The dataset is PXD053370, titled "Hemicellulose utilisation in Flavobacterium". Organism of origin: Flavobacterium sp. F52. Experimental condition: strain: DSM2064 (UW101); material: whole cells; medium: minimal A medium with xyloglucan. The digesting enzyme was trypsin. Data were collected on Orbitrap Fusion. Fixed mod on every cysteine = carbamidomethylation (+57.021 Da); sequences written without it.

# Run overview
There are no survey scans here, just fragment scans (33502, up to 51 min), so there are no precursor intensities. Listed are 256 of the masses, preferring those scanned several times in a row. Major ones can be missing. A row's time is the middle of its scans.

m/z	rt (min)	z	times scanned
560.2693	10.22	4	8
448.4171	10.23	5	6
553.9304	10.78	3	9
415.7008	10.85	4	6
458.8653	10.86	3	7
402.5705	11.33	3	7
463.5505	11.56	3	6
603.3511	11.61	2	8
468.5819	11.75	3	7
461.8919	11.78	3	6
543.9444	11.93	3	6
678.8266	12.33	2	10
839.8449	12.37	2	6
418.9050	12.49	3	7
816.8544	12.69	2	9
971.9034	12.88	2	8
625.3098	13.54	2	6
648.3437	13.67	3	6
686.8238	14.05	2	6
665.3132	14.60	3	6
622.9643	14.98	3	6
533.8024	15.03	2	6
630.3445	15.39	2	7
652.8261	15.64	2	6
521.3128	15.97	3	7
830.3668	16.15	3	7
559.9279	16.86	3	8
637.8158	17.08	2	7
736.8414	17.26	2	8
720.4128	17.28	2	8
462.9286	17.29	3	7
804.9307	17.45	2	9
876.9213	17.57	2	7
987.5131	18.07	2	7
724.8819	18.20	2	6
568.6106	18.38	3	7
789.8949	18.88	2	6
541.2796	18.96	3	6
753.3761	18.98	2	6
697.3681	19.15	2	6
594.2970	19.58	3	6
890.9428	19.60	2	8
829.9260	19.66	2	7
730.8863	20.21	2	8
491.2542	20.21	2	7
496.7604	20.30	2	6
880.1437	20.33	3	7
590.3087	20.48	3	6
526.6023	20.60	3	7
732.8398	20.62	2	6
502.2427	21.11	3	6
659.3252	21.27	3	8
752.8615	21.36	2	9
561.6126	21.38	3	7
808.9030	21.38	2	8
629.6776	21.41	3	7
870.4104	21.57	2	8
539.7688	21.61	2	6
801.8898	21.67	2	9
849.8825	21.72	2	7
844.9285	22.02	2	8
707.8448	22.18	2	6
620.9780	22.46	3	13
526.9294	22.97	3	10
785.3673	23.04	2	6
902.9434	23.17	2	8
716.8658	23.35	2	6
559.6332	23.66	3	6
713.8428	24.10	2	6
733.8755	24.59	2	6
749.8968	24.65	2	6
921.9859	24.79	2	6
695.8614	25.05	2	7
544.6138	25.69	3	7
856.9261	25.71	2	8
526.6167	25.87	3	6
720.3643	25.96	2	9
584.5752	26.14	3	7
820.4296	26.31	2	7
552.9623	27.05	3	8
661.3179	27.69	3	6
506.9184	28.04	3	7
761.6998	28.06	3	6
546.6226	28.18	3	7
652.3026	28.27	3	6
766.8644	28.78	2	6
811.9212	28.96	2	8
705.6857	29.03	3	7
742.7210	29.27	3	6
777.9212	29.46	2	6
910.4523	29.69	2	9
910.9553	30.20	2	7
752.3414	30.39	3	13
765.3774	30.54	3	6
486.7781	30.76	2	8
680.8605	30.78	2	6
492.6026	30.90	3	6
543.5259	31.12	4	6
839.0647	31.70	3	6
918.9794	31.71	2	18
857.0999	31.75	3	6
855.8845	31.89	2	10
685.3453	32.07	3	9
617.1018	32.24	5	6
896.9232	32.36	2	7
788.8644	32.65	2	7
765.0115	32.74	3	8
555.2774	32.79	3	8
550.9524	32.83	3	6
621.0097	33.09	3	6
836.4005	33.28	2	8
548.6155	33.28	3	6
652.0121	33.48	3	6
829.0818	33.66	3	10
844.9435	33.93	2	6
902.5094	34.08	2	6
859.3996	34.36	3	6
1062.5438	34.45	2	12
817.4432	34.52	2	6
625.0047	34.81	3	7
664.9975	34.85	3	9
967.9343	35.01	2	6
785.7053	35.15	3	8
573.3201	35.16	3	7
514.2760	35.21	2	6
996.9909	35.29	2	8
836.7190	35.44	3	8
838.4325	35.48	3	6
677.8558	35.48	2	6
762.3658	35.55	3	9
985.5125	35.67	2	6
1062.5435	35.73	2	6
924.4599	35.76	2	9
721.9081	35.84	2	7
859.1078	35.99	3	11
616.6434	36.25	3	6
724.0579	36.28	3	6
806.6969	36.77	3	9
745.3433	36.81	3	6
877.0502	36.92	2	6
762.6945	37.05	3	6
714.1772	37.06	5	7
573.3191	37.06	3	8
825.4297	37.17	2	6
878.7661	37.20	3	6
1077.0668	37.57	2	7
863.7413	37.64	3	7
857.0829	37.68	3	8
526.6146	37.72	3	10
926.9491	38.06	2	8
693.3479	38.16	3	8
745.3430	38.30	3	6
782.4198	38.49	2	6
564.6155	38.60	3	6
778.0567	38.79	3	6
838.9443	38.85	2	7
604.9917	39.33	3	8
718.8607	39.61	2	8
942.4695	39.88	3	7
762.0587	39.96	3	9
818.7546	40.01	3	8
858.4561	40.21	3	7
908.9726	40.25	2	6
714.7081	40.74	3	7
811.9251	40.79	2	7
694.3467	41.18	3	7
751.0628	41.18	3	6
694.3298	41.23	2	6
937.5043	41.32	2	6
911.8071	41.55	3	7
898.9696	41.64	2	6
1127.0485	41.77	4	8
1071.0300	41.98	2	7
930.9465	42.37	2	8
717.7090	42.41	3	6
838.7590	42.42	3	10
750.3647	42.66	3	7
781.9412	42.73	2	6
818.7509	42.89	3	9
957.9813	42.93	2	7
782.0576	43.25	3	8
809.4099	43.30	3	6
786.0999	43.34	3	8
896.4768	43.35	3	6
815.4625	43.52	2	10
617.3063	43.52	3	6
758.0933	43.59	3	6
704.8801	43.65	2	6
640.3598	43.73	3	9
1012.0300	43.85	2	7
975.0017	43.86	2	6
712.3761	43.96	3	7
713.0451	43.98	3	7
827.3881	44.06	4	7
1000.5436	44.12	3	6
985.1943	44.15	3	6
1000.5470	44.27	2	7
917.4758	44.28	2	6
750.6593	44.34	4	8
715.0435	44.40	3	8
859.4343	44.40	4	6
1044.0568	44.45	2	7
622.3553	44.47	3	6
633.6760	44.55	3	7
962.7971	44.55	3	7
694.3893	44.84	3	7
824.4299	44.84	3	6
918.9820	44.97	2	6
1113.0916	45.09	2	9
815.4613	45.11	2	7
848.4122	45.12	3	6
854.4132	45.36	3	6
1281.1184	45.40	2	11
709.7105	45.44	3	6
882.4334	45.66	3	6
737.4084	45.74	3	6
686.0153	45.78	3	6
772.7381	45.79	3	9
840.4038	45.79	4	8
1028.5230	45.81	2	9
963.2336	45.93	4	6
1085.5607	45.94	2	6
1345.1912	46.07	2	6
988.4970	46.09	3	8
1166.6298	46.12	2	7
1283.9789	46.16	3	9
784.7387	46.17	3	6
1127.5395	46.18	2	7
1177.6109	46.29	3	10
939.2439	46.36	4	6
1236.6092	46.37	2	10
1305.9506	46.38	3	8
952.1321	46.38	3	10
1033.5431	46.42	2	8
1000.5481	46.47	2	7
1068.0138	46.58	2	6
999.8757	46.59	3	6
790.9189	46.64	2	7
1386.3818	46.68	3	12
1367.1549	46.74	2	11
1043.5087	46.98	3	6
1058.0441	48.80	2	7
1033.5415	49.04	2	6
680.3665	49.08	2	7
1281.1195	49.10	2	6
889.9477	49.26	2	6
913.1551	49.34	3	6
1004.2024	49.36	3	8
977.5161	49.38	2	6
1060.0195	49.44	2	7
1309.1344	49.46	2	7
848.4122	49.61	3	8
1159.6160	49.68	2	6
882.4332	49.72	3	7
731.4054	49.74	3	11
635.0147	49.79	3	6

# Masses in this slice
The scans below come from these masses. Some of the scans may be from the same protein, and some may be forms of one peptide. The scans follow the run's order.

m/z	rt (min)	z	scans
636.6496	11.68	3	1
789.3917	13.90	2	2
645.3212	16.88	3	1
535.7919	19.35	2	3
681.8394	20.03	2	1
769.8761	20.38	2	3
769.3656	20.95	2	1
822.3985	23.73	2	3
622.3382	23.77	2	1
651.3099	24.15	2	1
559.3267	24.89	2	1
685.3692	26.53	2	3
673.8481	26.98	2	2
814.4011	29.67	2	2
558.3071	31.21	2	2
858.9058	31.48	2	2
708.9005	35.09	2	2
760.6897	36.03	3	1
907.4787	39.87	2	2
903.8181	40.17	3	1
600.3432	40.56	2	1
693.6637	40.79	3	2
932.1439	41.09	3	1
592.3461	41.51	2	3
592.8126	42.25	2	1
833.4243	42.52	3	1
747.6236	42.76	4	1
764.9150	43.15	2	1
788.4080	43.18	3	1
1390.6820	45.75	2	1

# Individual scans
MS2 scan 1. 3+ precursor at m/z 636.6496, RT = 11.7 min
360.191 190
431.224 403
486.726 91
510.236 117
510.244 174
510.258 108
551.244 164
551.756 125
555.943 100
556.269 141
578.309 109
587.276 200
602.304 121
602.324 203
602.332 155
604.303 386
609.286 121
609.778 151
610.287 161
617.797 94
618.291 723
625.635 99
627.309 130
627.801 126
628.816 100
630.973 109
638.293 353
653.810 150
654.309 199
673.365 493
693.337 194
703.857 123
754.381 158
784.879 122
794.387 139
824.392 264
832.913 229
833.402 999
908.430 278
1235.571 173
Peaks accounted for: no assignments
Ranked matches: no confident match

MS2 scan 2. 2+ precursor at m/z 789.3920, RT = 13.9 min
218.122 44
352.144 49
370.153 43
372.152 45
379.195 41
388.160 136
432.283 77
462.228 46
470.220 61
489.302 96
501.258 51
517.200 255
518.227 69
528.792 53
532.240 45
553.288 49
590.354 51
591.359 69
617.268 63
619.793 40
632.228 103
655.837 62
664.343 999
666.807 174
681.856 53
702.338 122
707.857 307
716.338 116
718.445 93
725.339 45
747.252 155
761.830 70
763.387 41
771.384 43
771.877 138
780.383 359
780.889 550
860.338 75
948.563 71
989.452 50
Peaks accounted for:
b3-H2O	370.153
b3	388.160
y4	432.283
y5	489.302
b4	517.200
y6	590.354
b11²⁺	617.268
b5	632.228
y12-NH3²⁺	655.837
y12²⁺	664.343
b12²⁺	666.807
y13²⁺	707.857
b13²⁺	716.338
y7	718.445
b6	747.252
parent-H2O²⁺	780.383
parent-NH3²⁺	780.889
b7	860.338
Ranked matches:
1. YSHEDDIKTGSVVK (0.99)

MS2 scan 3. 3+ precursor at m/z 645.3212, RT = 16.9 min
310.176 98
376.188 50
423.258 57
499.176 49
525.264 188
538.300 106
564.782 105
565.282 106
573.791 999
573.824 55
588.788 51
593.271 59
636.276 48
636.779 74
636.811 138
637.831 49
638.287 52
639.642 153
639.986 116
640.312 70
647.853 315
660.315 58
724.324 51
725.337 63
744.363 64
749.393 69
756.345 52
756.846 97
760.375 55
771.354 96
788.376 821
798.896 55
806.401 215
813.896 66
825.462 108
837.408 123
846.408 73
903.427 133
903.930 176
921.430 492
Peaks accounted for:
y2	310.176
y3	423.258
y9²⁺	525.264
b10²⁺	564.782
y10-NH3²⁺	565.282
y10²⁺	573.791
parent-NH3³⁺	639.642
y13²⁺	725.337
b14²⁺	756.345
b7-NH3	771.354
b7	788.376
y7	806.401
y15-H2O²⁺	837.408
y15²⁺	846.408
y16²⁺	903.427
y16²⁺+i	903.930
y8	921.430
Ranked matches:
1. KNELTSDPKN[+0.9840]GPNDIYK (0.99)

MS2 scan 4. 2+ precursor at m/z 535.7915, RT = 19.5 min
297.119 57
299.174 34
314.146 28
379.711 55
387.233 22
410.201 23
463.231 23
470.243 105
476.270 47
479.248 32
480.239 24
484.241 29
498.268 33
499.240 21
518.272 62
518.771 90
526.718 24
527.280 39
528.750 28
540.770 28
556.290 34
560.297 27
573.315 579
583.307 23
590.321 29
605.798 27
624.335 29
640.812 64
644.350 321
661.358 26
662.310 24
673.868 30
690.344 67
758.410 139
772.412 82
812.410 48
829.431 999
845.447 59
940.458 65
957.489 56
Peaks accounted for:
b3	299.174
internal-QGQ	314.146
b4-NH3	410.201
y4	476.270
y9²⁺	479.248
b5	498.268
parent-NH3²⁺	527.280
y5-NH3	556.290
y5	573.315
y6	644.350
y7	772.412
y8-NH3	812.410
y8	829.431
y9-NH3	940.458
y9	957.489
Ranked matches:
1. LQGQAPGMLR (0.99)

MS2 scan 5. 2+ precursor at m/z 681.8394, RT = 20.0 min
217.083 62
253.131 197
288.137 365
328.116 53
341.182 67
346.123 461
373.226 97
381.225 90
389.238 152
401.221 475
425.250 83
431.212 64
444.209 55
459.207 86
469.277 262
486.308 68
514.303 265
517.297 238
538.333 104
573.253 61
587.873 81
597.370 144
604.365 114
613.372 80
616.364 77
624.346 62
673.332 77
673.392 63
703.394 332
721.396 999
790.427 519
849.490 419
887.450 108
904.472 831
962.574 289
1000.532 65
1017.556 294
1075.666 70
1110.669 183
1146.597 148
Peaks accounted for:
b2	217.083
b3-H2O	328.116
b3	346.123
y3	389.238
a4	431.212
internal-ELNS	444.209
b4	459.207
y4	517.297
b5	573.253
y5	616.364
parent-NH3²⁺	673.332
y6	703.394
y7	790.427
y8-NH3	887.450
y8	904.472
y9-NH3	1000.532
y9	1017.556
y10	1146.597
Ranked matches:
1. SEELNSSVQEIK (0.99)

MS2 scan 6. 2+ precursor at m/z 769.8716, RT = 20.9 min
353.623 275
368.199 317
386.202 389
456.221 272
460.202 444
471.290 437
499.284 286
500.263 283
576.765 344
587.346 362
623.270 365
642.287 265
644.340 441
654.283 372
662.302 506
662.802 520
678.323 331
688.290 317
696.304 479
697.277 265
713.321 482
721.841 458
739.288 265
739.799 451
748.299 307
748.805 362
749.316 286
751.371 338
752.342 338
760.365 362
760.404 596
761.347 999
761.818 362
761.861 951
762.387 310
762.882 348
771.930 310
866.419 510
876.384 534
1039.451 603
Peaks accounted for:
b4-H2O	368.199
b4	386.202
y4	456.221
a5	471.290
b5	499.284
y9²⁺	576.765
b6-H2O	644.340
y11²⁺	662.302
y11²⁺+i	662.802
b12²⁺	696.304
y6	713.321
parent-H2O²⁺	760.365
y7	876.384
y8	1039.451
Ranked matches:
1. TIGNLYYQEGDHK at M+1 (0.99)

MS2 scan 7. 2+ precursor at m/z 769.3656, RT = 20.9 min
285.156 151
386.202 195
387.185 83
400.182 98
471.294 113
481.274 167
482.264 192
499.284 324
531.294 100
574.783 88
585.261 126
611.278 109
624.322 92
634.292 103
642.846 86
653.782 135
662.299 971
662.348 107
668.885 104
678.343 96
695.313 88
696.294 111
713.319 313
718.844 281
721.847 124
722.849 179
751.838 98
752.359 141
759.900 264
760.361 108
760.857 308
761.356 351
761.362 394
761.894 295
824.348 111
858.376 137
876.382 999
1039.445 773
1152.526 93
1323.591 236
Peaks accounted for:
internal-IGN	285.156
b4	386.202
a5	471.294
b5-H2O	481.274
b5-NH3	482.264
b5	499.284
y5	585.261
y11-NH3²⁺	653.782
y11²⁺	662.299
b6	662.348
y6-H2O	695.313
y6-NH3	696.294
y6	713.319
y12²⁺	718.844
parent-H2O²⁺	760.361
parent-NH3²⁺	760.857
parent-NH3²⁺+i	761.356
parent-NH3²⁺+i	761.362
y7-H2O	858.376
y7	876.382
y8	1039.445
y9	1152.526
y11	1323.591
Ranked matches:
1. TIGNLYYQEGDHK (0.99)

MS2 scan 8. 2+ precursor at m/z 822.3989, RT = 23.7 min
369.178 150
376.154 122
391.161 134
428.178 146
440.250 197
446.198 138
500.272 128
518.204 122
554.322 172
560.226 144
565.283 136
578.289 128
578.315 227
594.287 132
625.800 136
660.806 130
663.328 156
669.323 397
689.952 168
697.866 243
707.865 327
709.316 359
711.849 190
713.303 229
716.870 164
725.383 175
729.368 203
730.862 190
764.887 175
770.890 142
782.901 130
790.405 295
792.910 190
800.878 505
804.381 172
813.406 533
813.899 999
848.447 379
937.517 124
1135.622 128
Peaks accounted for:
b5-H2O	428.178
b6	560.226
y5	578.315
y6	725.383
y13²⁺	729.368
y14²⁺	764.887
parent-CH4SO²⁺	790.405
Ranked matches:
1. DASTANM[+15.9949]LVFSTDKK (0.90)

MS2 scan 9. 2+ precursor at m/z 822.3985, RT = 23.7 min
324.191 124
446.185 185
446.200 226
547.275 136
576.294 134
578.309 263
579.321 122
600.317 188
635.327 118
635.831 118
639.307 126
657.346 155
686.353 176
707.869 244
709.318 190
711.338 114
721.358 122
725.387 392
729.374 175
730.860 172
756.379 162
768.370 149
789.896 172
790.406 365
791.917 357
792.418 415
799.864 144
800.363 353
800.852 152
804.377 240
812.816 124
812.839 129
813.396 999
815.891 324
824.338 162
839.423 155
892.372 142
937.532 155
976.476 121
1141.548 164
Same precursor as scan 8 and at about the same time. Shared peaks include scan 8's y5, y6 and y13²⁺.
Peaks accounted for:
b5	446.185
y5	578.309
y11²⁺	635.327
y11²⁺+i	635.831
y6	725.387
y13²⁺	729.374
y14-NH3²⁺	756.379
parent-H2O²⁺	813.396
y8	937.532
Ranked matches:
1. DASTANM[+15.9949]LVFSTDKK (0.90)

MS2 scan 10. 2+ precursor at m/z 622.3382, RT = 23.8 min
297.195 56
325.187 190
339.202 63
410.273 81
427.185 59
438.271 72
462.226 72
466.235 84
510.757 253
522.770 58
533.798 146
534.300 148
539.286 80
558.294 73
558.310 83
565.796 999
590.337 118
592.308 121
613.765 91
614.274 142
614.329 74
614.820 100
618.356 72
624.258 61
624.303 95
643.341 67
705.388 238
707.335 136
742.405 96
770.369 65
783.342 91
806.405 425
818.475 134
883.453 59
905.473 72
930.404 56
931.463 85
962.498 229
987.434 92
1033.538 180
Peaks accounted for:
internal-PAGV	325.187
b4	339.202
a5	410.273
b5	438.271
y11-CH4SO²⁺	533.798
y11-CH4SO²⁺+i	534.300
y11²⁺	565.796
parent-CH4SO²⁺	590.337
y5	592.308
y6-CH4SO	643.341
y6	707.335
y7-CH4SO	742.405
y7	806.405
y8	905.473
y9	962.498
y10	1033.538
Ranked matches:
1. IPAGVVDGM[+15.9949]QLK (0.99)

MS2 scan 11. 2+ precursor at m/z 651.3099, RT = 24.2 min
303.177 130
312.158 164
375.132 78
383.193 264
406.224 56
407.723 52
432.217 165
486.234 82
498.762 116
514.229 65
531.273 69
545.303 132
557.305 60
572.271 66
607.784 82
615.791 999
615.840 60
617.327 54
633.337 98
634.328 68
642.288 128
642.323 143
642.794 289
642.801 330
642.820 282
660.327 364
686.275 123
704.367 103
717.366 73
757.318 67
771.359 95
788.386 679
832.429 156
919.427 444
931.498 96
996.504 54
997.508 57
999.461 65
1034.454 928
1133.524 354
Peaks accounted for:
y2	303.177
internal-DMQ	375.132
b4	383.193
y3	432.217
a5	486.234
b5	514.229
y4	545.303
y10²⁺	615.791
b6	642.288
y5-H2O	642.323
parent-NH3²⁺	642.801
y5	660.327
internal-PVDMQD	686.275
b7	757.318
y6-NH3	771.359
y6	788.386
y7	919.427
y8	1034.454
y9	1133.524
Ranked matches:
1. APVDMQDIEQR (0.99)

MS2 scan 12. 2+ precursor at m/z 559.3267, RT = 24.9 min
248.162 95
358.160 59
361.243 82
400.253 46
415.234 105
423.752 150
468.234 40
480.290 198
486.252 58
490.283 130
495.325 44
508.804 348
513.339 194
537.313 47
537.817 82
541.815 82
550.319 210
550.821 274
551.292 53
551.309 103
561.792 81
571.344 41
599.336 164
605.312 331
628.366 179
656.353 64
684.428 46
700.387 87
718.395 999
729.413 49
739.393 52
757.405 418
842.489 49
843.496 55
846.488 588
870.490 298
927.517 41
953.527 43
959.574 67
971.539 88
Peaks accounted for:
y2	248.162
internal-LDE	358.160
y3	361.243
b4	400.253
y7-NH3²⁺	415.234
y7²⁺	423.752
y8²⁺	480.290
internal-KLDE	486.252
y4	490.283
b5-H2O	495.325
y9²⁺	508.804
b5	513.339
parent-H2O²⁺	550.319
parent-H2O²⁺+i	550.821
y5	605.312
b6	628.366
y6-H2O	700.387
y6	718.395
a7	729.413
b7-H2O	739.393
b7	757.405
y7	846.488
b8	870.490
b9-H2O	953.527
y8	959.574
b9	971.539
Ranked matches:
1. TGLKLDELTK (0.99)

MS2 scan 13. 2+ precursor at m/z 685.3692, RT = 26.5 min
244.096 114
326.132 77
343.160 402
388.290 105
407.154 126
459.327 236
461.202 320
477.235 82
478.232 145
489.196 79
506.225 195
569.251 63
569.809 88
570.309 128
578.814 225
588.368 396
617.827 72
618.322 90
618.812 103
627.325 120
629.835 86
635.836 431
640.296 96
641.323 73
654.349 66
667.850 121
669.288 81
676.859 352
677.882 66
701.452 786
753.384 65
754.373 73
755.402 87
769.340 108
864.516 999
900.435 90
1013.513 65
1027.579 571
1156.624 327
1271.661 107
Peaks accounted for:
b3-NH3	326.132
b3	343.160
y3	388.290
internal-NEY	407.154
y4	459.327
internal-YIEA	477.235
b4-NH3	489.196
b4	506.225
y9-H2O²⁺	569.809
y9²⁺	578.814
y5	588.368
y10-NH3²⁺	627.325
y10²⁺	635.836
b5	669.288
parent-NH3²⁺	676.859
y6	701.452
y7	864.516
y8	1027.579
y9	1156.624
Ranked matches:
1. VNEYYIEALKK (0.99)

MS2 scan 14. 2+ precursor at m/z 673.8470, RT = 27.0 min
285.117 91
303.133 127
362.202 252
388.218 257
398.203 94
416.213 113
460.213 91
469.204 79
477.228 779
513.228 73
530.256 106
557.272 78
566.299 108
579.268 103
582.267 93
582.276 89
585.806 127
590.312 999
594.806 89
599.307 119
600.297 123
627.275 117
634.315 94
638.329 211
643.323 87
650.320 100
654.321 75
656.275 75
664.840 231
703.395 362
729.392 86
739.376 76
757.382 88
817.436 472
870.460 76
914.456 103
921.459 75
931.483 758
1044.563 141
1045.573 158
Peaks accounted for:
b4-H2O	285.117
b4	303.133
y3	362.202
a5	388.218
b5-H2O	398.203
b5	416.213
y4	477.228
b6-NH3	513.228
b6	530.256
y10²⁺	566.299
y11-H2O²⁺	585.806
y5	590.312
y11²⁺	594.806
b7-NH3	627.275
y12²⁺	638.329
parent-H2O²⁺	664.840
y6	703.395
b8-H2O	739.376
b8	757.382
y7	817.436
b9	870.460
y8-NH3	914.456
y8	931.483
y9	1044.563
y9+i	1045.573
Ranked matches:
1. ASGSLNNILDTNK (0.99)

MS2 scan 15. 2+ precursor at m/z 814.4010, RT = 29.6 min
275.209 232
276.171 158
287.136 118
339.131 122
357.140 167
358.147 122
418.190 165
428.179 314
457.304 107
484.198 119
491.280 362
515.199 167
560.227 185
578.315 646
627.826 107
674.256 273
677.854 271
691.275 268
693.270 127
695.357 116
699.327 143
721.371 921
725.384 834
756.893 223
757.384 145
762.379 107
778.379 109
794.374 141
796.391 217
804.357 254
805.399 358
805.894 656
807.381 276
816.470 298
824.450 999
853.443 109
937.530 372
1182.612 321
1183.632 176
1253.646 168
Compared with scan 9, the neutral mass is about 16.00 Da lighter. Recurring here: scan 9's y5, y6 and y8. Moved by the same mass, divided by the ion's charge: scan 9's y13²⁺ to 721.371.
Peaks accounted for:
y2	275.209
internal-TAN	287.136
b4-H2O	357.140
b5-H2O	428.179
y4	491.280
b6	560.227
y5	578.315
b7-NH3	674.256
y12²⁺	677.854
b7	691.275
y13²⁺	721.371
y6	725.384
y14²⁺	756.893
b8	804.357
parent-H2O²⁺	805.399
parent-NH3²⁺	805.894
y7	824.450
y8	937.530
y10	1182.612
y11	1253.646
Ranked matches:
1. DASTANMLVFSTDKK (0.99)

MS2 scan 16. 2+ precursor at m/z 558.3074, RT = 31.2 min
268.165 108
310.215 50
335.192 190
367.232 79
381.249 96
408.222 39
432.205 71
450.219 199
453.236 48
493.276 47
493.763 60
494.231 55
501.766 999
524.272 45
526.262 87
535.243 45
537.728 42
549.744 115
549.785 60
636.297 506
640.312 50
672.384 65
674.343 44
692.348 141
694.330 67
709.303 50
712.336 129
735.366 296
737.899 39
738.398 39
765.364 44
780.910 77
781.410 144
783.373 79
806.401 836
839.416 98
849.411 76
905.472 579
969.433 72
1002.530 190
Peaks accounted for:
internal-PVA	268.165
b3	310.215
b4	381.249
y8²⁺	453.236
y9²⁺	501.766
y6	735.366
y7	806.401
y8	905.472
y9	1002.530
Ranked matches:
1. LPVAEM[+15.9949]VVNK (0.90)

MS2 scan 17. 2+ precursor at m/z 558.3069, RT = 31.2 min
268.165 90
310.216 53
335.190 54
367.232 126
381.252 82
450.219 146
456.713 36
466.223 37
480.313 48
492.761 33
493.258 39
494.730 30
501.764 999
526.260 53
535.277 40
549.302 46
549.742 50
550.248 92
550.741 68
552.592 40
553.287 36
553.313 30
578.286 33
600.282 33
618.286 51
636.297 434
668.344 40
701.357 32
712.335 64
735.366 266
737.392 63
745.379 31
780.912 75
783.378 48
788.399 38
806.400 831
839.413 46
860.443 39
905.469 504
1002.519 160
Same precursor as scan 16 and at about the same time. Shared peaks include scan 16's y6, y7, y8, y9 and y9²⁺.
Peaks accounted for:
internal-PVA	268.165
y9-H2O²⁺	492.761
y9-H2O²⁺+i	493.258
y9²⁺	501.764
parent-H2O²⁺	549.302
y6	735.366
y7-H2O	788.399
y7	806.400
y8	905.469
y9	1002.519
Ranked matches:
1. LPVAEM[+15.9949]VVNK (0.90)

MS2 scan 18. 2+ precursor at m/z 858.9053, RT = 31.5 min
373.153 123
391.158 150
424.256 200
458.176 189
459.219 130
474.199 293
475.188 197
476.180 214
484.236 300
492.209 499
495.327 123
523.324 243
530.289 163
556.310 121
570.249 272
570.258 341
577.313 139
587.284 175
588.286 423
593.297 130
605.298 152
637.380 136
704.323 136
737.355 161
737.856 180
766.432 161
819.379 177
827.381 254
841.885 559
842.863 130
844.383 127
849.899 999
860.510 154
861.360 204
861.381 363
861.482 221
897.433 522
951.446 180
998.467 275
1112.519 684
Peaks accounted for:
b3-H2O	373.153
b3	391.158
b4-H2O	474.199
b4-NH3	475.188
y4	484.236
b4	492.209
b5-H2O	587.284
b5	605.298
y13²⁺	737.355
y13²⁺+i	737.856
parent-H2O²⁺	849.899
y8	897.433
y9	998.467
y10	1112.519
Ranked matches:
1. QDFTINTGDIQSYSK (0.99)

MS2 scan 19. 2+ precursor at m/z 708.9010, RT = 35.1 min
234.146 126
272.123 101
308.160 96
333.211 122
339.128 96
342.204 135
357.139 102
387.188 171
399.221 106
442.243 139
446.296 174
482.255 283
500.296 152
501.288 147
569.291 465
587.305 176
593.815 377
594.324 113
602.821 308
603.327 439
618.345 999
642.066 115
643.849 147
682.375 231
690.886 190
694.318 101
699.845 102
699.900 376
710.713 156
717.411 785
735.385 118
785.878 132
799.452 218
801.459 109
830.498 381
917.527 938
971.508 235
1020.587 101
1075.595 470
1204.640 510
Peaks accounted for:
y2	234.146
internal-VGD	272.123
y3	333.211
b3	342.204
internal-VEGT	387.188
b4	399.221
y4	446.296
b5-H2O	482.255
y10-NH3²⁺	501.288
b6-H2O	569.291
b6	587.305
y12-H2O²⁺	593.815
y12²⁺	602.821
y12²⁺+i	603.327
y6	618.345
y13-NH3²⁺	643.849
b7-H2O	682.375
parent-H2O²⁺	699.900
y7	717.411
b8	799.452
y8	830.498
y9	917.527
b10	971.508
y11	1075.595
y12	1204.640
Ranked matches:
1. IVEGTSIVGDIVSK (0.99)

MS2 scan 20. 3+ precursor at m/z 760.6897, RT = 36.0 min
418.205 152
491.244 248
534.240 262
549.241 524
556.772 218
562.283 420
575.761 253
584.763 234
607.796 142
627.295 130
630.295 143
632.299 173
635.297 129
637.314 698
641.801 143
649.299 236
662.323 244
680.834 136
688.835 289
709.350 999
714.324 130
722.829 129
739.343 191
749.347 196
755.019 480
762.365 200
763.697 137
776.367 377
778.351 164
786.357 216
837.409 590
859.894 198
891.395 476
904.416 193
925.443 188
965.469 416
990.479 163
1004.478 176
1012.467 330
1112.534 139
Peaks accounted for:
y4	491.244
b9²⁺	534.240
y9²⁺	556.772
y5	562.283
b10-H2O²⁺	575.761
b10²⁺	584.763
b11-H2O²⁺	649.299
y11²⁺	688.835
y6	709.350
parent-NH3³⁺	755.019
b13²⁺	786.357
y7	837.409
b14²⁺	859.894
b8	904.416
y8	965.469
y9	1112.534
Ranked matches:
1. SSKPDNFQYTFQQFAENTK (0.99)

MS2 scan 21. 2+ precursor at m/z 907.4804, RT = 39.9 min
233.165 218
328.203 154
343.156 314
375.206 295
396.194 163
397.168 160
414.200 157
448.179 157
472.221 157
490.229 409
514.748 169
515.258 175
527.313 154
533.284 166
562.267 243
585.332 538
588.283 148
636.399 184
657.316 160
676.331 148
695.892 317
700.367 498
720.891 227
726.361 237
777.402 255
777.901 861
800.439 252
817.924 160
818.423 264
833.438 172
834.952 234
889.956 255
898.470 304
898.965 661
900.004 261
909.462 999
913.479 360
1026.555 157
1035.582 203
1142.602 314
Peaks accounted for: no assignments
Ranked matches: unknown

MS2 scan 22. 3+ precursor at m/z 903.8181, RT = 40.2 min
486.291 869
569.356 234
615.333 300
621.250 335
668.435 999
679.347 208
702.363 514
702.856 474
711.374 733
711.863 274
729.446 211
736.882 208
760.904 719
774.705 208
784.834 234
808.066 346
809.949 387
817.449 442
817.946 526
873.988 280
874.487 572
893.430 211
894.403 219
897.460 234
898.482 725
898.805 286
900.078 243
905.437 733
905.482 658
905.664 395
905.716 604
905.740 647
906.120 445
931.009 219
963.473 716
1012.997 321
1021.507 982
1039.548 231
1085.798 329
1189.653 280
Peaks accounted for:
y4	486.291
y5	615.333
b6	668.435
y6	702.363
b13-NH3²⁺	702.856
b13²⁺	711.374
b14²⁺	760.904
b15²⁺	817.449
b15²⁺+i	817.946
b16²⁺	873.988
b16²⁺+i	874.487
b17²⁺	931.009
y8	963.473
y18-NH3²⁺	1012.997
y18²⁺	1021.507
b19-NH3²⁺	1039.548
y10	1189.653
Ranked matches:
1. VIKVEVPDGNNQQVLINFSEPLEK (0.90)

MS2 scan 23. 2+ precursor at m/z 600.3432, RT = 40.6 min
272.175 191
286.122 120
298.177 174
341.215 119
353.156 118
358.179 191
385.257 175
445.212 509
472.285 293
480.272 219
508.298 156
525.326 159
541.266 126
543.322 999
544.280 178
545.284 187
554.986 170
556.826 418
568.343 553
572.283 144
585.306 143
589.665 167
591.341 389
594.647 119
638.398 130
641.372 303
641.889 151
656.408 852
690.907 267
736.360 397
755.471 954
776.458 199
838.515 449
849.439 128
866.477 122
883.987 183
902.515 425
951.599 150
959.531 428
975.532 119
Peaks accounted for:
y2	272.175
b3	298.177
internal-PLM[+15.9949]	358.179
y3	385.257
b4	445.212
y4	472.285
y9²⁺	508.298
y5	543.322
b5	544.280
y10²⁺	556.826
parent-CH4SO²⁺	568.343
parent-H2O²⁺	591.341
y6-H2O	638.398
internal-PLM[+15.9949]VLA	641.372
y6	656.408
y7	755.471
y8-CH4SO	838.515
y8	902.515
y9-CH4SO	951.599
Ranked matches:
1. SPLM[+15.9949]VLASLPR (0.99)

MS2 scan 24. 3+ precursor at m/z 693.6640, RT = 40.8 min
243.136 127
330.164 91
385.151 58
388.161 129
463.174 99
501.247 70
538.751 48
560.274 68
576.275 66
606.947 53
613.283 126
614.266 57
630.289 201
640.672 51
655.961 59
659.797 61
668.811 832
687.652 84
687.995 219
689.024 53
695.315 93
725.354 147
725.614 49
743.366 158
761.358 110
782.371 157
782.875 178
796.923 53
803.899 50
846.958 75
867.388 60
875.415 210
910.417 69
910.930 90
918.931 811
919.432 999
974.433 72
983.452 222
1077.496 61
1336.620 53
Peaks accounted for:
b2	243.136
b3	330.164
internal-SWN	388.161
internal-SWNI	501.247
y9²⁺	538.751
b5	630.289
y11²⁺	668.811
parent-NH3³⁺	687.995
y12²⁺	725.354
b6	743.366
y6	761.358
y13²⁺	782.371
y13²⁺+i	782.875
y14²⁺	875.415
y15-NH3²⁺	910.417
y15²⁺	918.931
y15²⁺+i	919.432
y16²⁺	983.452
y11	1336.620
Ranked matches:
1. IESWNIPYSDLFQHSDK (0.99)

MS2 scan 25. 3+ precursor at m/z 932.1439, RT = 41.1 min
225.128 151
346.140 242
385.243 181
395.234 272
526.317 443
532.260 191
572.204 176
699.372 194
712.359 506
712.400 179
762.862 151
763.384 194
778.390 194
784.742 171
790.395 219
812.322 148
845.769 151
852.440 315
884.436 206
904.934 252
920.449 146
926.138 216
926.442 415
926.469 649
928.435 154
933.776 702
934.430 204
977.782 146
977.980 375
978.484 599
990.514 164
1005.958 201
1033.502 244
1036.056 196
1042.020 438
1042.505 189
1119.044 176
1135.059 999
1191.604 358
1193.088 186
Peaks accounted for:
b4-H2O	395.234
b5	526.317
y12²⁺	712.359
b6	712.400
parent-H2O³⁺	926.138
parent-NH3³⁺	926.469
y17²⁺	977.980
y17²⁺+i	978.484
y18-NH3²⁺	1033.502
y18²⁺	1042.020
y19²⁺	1135.059
y20²⁺	1191.604
Ranked matches:
1. ELGLLWQSETITPANEHFMSHLIK (0.60)

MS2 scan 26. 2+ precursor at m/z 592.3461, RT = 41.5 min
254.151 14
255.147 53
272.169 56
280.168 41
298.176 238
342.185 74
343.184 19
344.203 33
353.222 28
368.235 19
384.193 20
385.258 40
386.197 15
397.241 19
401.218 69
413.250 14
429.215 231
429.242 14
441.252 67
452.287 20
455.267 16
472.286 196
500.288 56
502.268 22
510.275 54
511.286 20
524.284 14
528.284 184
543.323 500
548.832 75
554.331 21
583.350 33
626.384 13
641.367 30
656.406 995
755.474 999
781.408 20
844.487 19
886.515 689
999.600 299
Relative to scan 23, this peptide measures about 15.99 Da lighter. Shared peaks include that scan's b3, y2, y3, y4, y5, y6 and y7. Shifted by that mass, divided by the ion's charge: that scan's b4 to 429.215, b5 to 528.284, y8 to 886.515, y10²⁺ to 548.832.
Peaks accounted for:
y2-NH3	255.147
y2	272.169
b3-H2O	280.168
b3	298.176
internal-PLM	342.185
y3	385.258
a4	401.218
b4	429.215
internal-PLMV	441.252
y4	472.286
a5	500.288
b5-H2O	510.275
b5	528.284
y5	543.323
y10²⁺	548.832
internal-PLMVL	554.331
b6	641.367
y6	656.406
y7	755.474
y8	886.515
y9	999.600
Ranked matches:
1. SPLMVLASLPR (0.99)

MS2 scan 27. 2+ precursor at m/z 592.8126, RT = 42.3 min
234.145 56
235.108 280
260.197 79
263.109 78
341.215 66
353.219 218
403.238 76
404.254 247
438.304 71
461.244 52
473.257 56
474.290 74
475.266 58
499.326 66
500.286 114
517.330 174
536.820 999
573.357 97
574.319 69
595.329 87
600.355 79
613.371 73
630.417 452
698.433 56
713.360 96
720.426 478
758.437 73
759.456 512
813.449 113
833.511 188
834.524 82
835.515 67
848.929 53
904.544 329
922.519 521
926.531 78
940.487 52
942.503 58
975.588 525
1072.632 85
Peaks accounted for:
y2	234.145
a2	235.108
y4	404.254
y5-H2O	499.326
y5	517.330
y6	630.417
y7	759.456
y8	922.519
Ranked matches:
1. DFYEILGISK (0.99)
Likely also present: LPAALFVVDIK [z=2] - y2 260.197, b4 353.219, y4 474.290, y5 573.357, b6 613.371, y6 720.426, y7 833.511, y8 904.544, b9 926.531, y9 975.588, y10 1072.632

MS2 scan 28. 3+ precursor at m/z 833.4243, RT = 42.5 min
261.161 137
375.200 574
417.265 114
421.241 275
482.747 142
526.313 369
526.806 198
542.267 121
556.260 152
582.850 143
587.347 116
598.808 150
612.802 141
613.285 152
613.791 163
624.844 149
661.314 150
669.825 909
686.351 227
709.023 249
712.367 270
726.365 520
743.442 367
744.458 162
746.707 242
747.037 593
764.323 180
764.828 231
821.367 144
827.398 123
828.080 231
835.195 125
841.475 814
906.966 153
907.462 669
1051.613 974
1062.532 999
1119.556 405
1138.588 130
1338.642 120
Peaks accounted for: no assignments
Ranked matches: not identified

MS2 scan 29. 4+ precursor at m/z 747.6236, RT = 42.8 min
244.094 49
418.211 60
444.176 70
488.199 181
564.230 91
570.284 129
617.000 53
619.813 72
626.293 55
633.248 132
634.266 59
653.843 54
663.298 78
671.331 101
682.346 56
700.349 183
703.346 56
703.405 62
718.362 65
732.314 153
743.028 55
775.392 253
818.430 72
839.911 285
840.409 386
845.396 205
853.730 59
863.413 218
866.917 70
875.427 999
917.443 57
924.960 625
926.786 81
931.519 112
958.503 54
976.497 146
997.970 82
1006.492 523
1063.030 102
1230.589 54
Peaks accounted for:
internal-EN	244.094
y11²⁺	653.843
y17³⁺	671.331
b7-H2O	682.346
b7	700.349
y6	703.405
y12²⁺	718.362
y13²⁺	775.392
y7	818.430
y14²⁺	839.911
y14²⁺+i	840.409
b8-H2O	845.396
b8	863.413
y15-NH3²⁺	866.917
y15²⁺	875.427
y16²⁺	924.960
y8	931.519
b9	976.497
y17-NH3²⁺	997.970
y17²⁺	1006.492
y18²⁺	1063.030
y21²⁺	1230.589
Ranked matches:
1. VISIDGDYLYVAENEMMLIDKDGQKK (0.99)

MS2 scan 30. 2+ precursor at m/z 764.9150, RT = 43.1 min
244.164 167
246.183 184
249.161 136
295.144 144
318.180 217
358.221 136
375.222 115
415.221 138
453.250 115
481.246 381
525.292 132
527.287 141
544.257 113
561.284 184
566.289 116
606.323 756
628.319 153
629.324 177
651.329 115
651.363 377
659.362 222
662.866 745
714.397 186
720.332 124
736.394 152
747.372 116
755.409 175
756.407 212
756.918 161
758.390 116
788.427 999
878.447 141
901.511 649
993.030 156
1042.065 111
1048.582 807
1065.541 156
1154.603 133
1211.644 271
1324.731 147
Peaks accounted for:
y2	246.183
b3	318.180
y3	375.222
a4	453.250
b4	481.246
internal-YFLH	561.284
y9²⁺	606.323
b5	628.319
y5	651.363
y10²⁺	662.866
y11²⁺	736.394
parent-NH3²⁺	756.407
y6	788.427
b7	878.447
y7	901.511
y8	1048.582
b9	1154.603
y9	1211.644
y10	1324.731
Ranked matches:
1. GFIYFLHYLEVK (0.99)

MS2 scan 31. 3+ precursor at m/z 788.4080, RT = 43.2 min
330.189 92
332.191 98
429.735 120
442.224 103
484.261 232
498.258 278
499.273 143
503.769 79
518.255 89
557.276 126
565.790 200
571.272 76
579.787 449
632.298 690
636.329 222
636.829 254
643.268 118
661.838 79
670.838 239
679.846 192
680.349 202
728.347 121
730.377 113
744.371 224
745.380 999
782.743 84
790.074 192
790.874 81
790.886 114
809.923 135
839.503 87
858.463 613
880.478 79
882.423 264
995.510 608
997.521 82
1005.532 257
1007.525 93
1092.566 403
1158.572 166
Peaks accounted for:
y3	332.191
y8²⁺	429.735
b9²⁺	498.258
b4	499.273
y5	518.255
b10-NH3²⁺	571.272
b10²⁺	579.787
y6	632.298
b11²⁺	636.329
b11²⁺+i	636.829
b12-H2O²⁺	670.838
b12²⁺	679.846
b12²⁺+i	680.349
y7-NH3	728.347
b13-H2O²⁺	744.371
y7	745.380
parent-NH3³⁺	782.743
b14²⁺	809.923
y8	858.463
b8	882.423
b9	995.510
y9	1005.532
b18-H2O²⁺	1007.525
y10	1092.566
b10	1158.572
Ranked matches:
1. GVWRPGDNLYLSFILNDAANK (0.99)

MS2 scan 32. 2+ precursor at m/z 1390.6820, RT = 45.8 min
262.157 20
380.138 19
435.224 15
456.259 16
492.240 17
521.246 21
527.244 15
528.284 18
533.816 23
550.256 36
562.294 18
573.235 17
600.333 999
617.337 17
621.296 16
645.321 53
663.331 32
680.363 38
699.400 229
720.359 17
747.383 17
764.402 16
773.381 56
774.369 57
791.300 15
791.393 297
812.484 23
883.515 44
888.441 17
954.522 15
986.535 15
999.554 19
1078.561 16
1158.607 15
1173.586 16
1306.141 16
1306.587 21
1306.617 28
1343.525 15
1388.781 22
Peaks accounted for:
b4	435.224
b5	550.256
y5	600.333
b6-H2O	645.321
b6	663.331
y6	699.400
y14-H2O²⁺	764.402
b7-H2O	773.381
b7-NH3	774.369
b7	791.393
y7	812.484
y8	883.515
b8	888.441
y21²⁺	1173.586
b12	1306.587
Ranked matches:
1. VATYDLQPEMSAYELADALVPELNK (0.90)

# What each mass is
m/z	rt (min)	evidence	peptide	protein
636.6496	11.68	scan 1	unlabelled	-
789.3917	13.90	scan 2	YSHEDDIKTGSVVK	-
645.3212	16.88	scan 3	KNELTSDPKN[+0.9840]GPNDIYK	-
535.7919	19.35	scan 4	LQGQAPGMLR	Alpha-2-macroglobulin domain-containing protein (A0ABY0L621)
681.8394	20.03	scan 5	SEELNSSVQEIK	-
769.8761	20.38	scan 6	TIGNLYYQEGDHK at M+1	-
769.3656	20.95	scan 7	TIGNLYYQEGDHK	-
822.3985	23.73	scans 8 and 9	DASTANM[+15.9949]LVFSTDKK	Alpha-2-macroglobulin domain-containing protein (A0ABY0L621)
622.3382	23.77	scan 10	IPAGVVDGM[+15.9949]QLK	dnaJ
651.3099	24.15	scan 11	APVDMQDIEQR	dnaA
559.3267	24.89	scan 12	TGLKLDELTK	-
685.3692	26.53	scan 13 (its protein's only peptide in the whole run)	VNEYYIEALKK	Superoxide dismutase (A0A444VTY1) (rests on one peptide)
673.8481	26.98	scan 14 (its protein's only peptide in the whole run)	ASGSLNNILDTNK	Organic solvent ABC transporter substrate-binding protein (A0A444W5U4) (rests on one peptide)
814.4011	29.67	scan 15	DASTANMLVFSTDKK	Alpha-2-macroglobulin domain-containing protein (A0ABY0L621)
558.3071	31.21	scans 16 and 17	LPVAEM[+15.9949]VVNK	-
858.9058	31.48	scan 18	QDFTINTGDIQSYSK	Alpha-2-macroglobulin domain-containing protein (A0ABY0L621)
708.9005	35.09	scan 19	IVEGTSIVGDIVSK	Integral membrane protein CcmA involved in cell shape determination (A0A444W2G8)
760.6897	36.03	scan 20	SSKPDNFQYTFQQFAENTK	-
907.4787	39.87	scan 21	unlabelled	-
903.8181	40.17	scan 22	VIKVEVPDGNNQQVLINFSEPLEK	Alpha-2-macroglobulin domain-containing protein (A0ABY0L621)
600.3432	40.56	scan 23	SPLM[+15.9949]VLASLPR	Alpha-2-macroglobulin domain-containing protein (A0ABY0L621)
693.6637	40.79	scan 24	IESWNIPYSDLFQHSDK	-
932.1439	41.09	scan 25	ELGLLWQSETITPANEHFMSHLIK (uncertain)	MerR family transcriptional regulator (A0A444VVP8), if the peptide is right
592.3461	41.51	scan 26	SPLMVLASLPR	Alpha-2-macroglobulin domain-containing protein (A0ABY0L621)
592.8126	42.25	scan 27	DFYEILGISK	dnaJ
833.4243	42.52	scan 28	unlabelled	-
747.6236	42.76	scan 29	VISIDGDYLYVAENEMMLIDKDGQKK	-
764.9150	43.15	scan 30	GFIYFLHYLEVK	-
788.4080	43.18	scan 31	GVWRPGDNLYLSFILNDAANK	Alpha-2-macroglobulin domain-containing protein (A0ABY0L621)
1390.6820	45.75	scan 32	VATYDLQPEMSAYELADALVPELNK	-

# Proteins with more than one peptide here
- Scans 4, 8, 9, 15, 18, 22, 23, 26 and 31: 6 peptides of Alpha-2-macroglobulin domain-containing protein (SAMN02927916_0405, A0ABY0L621, Flavobacterium anhuiense). These scans cover residues 138-152, 244-267, 677-697, 859-868, 1027-1041 and 1292-1302 of its 1896 residues.
- Scans 10 and 27: 2 peptides of Chaperone protein DnaJ (dnaJ, A0A444W497, Flavobacterium anhuiense). These scans cover residues 4-13 and 214-225 of its 368 residues.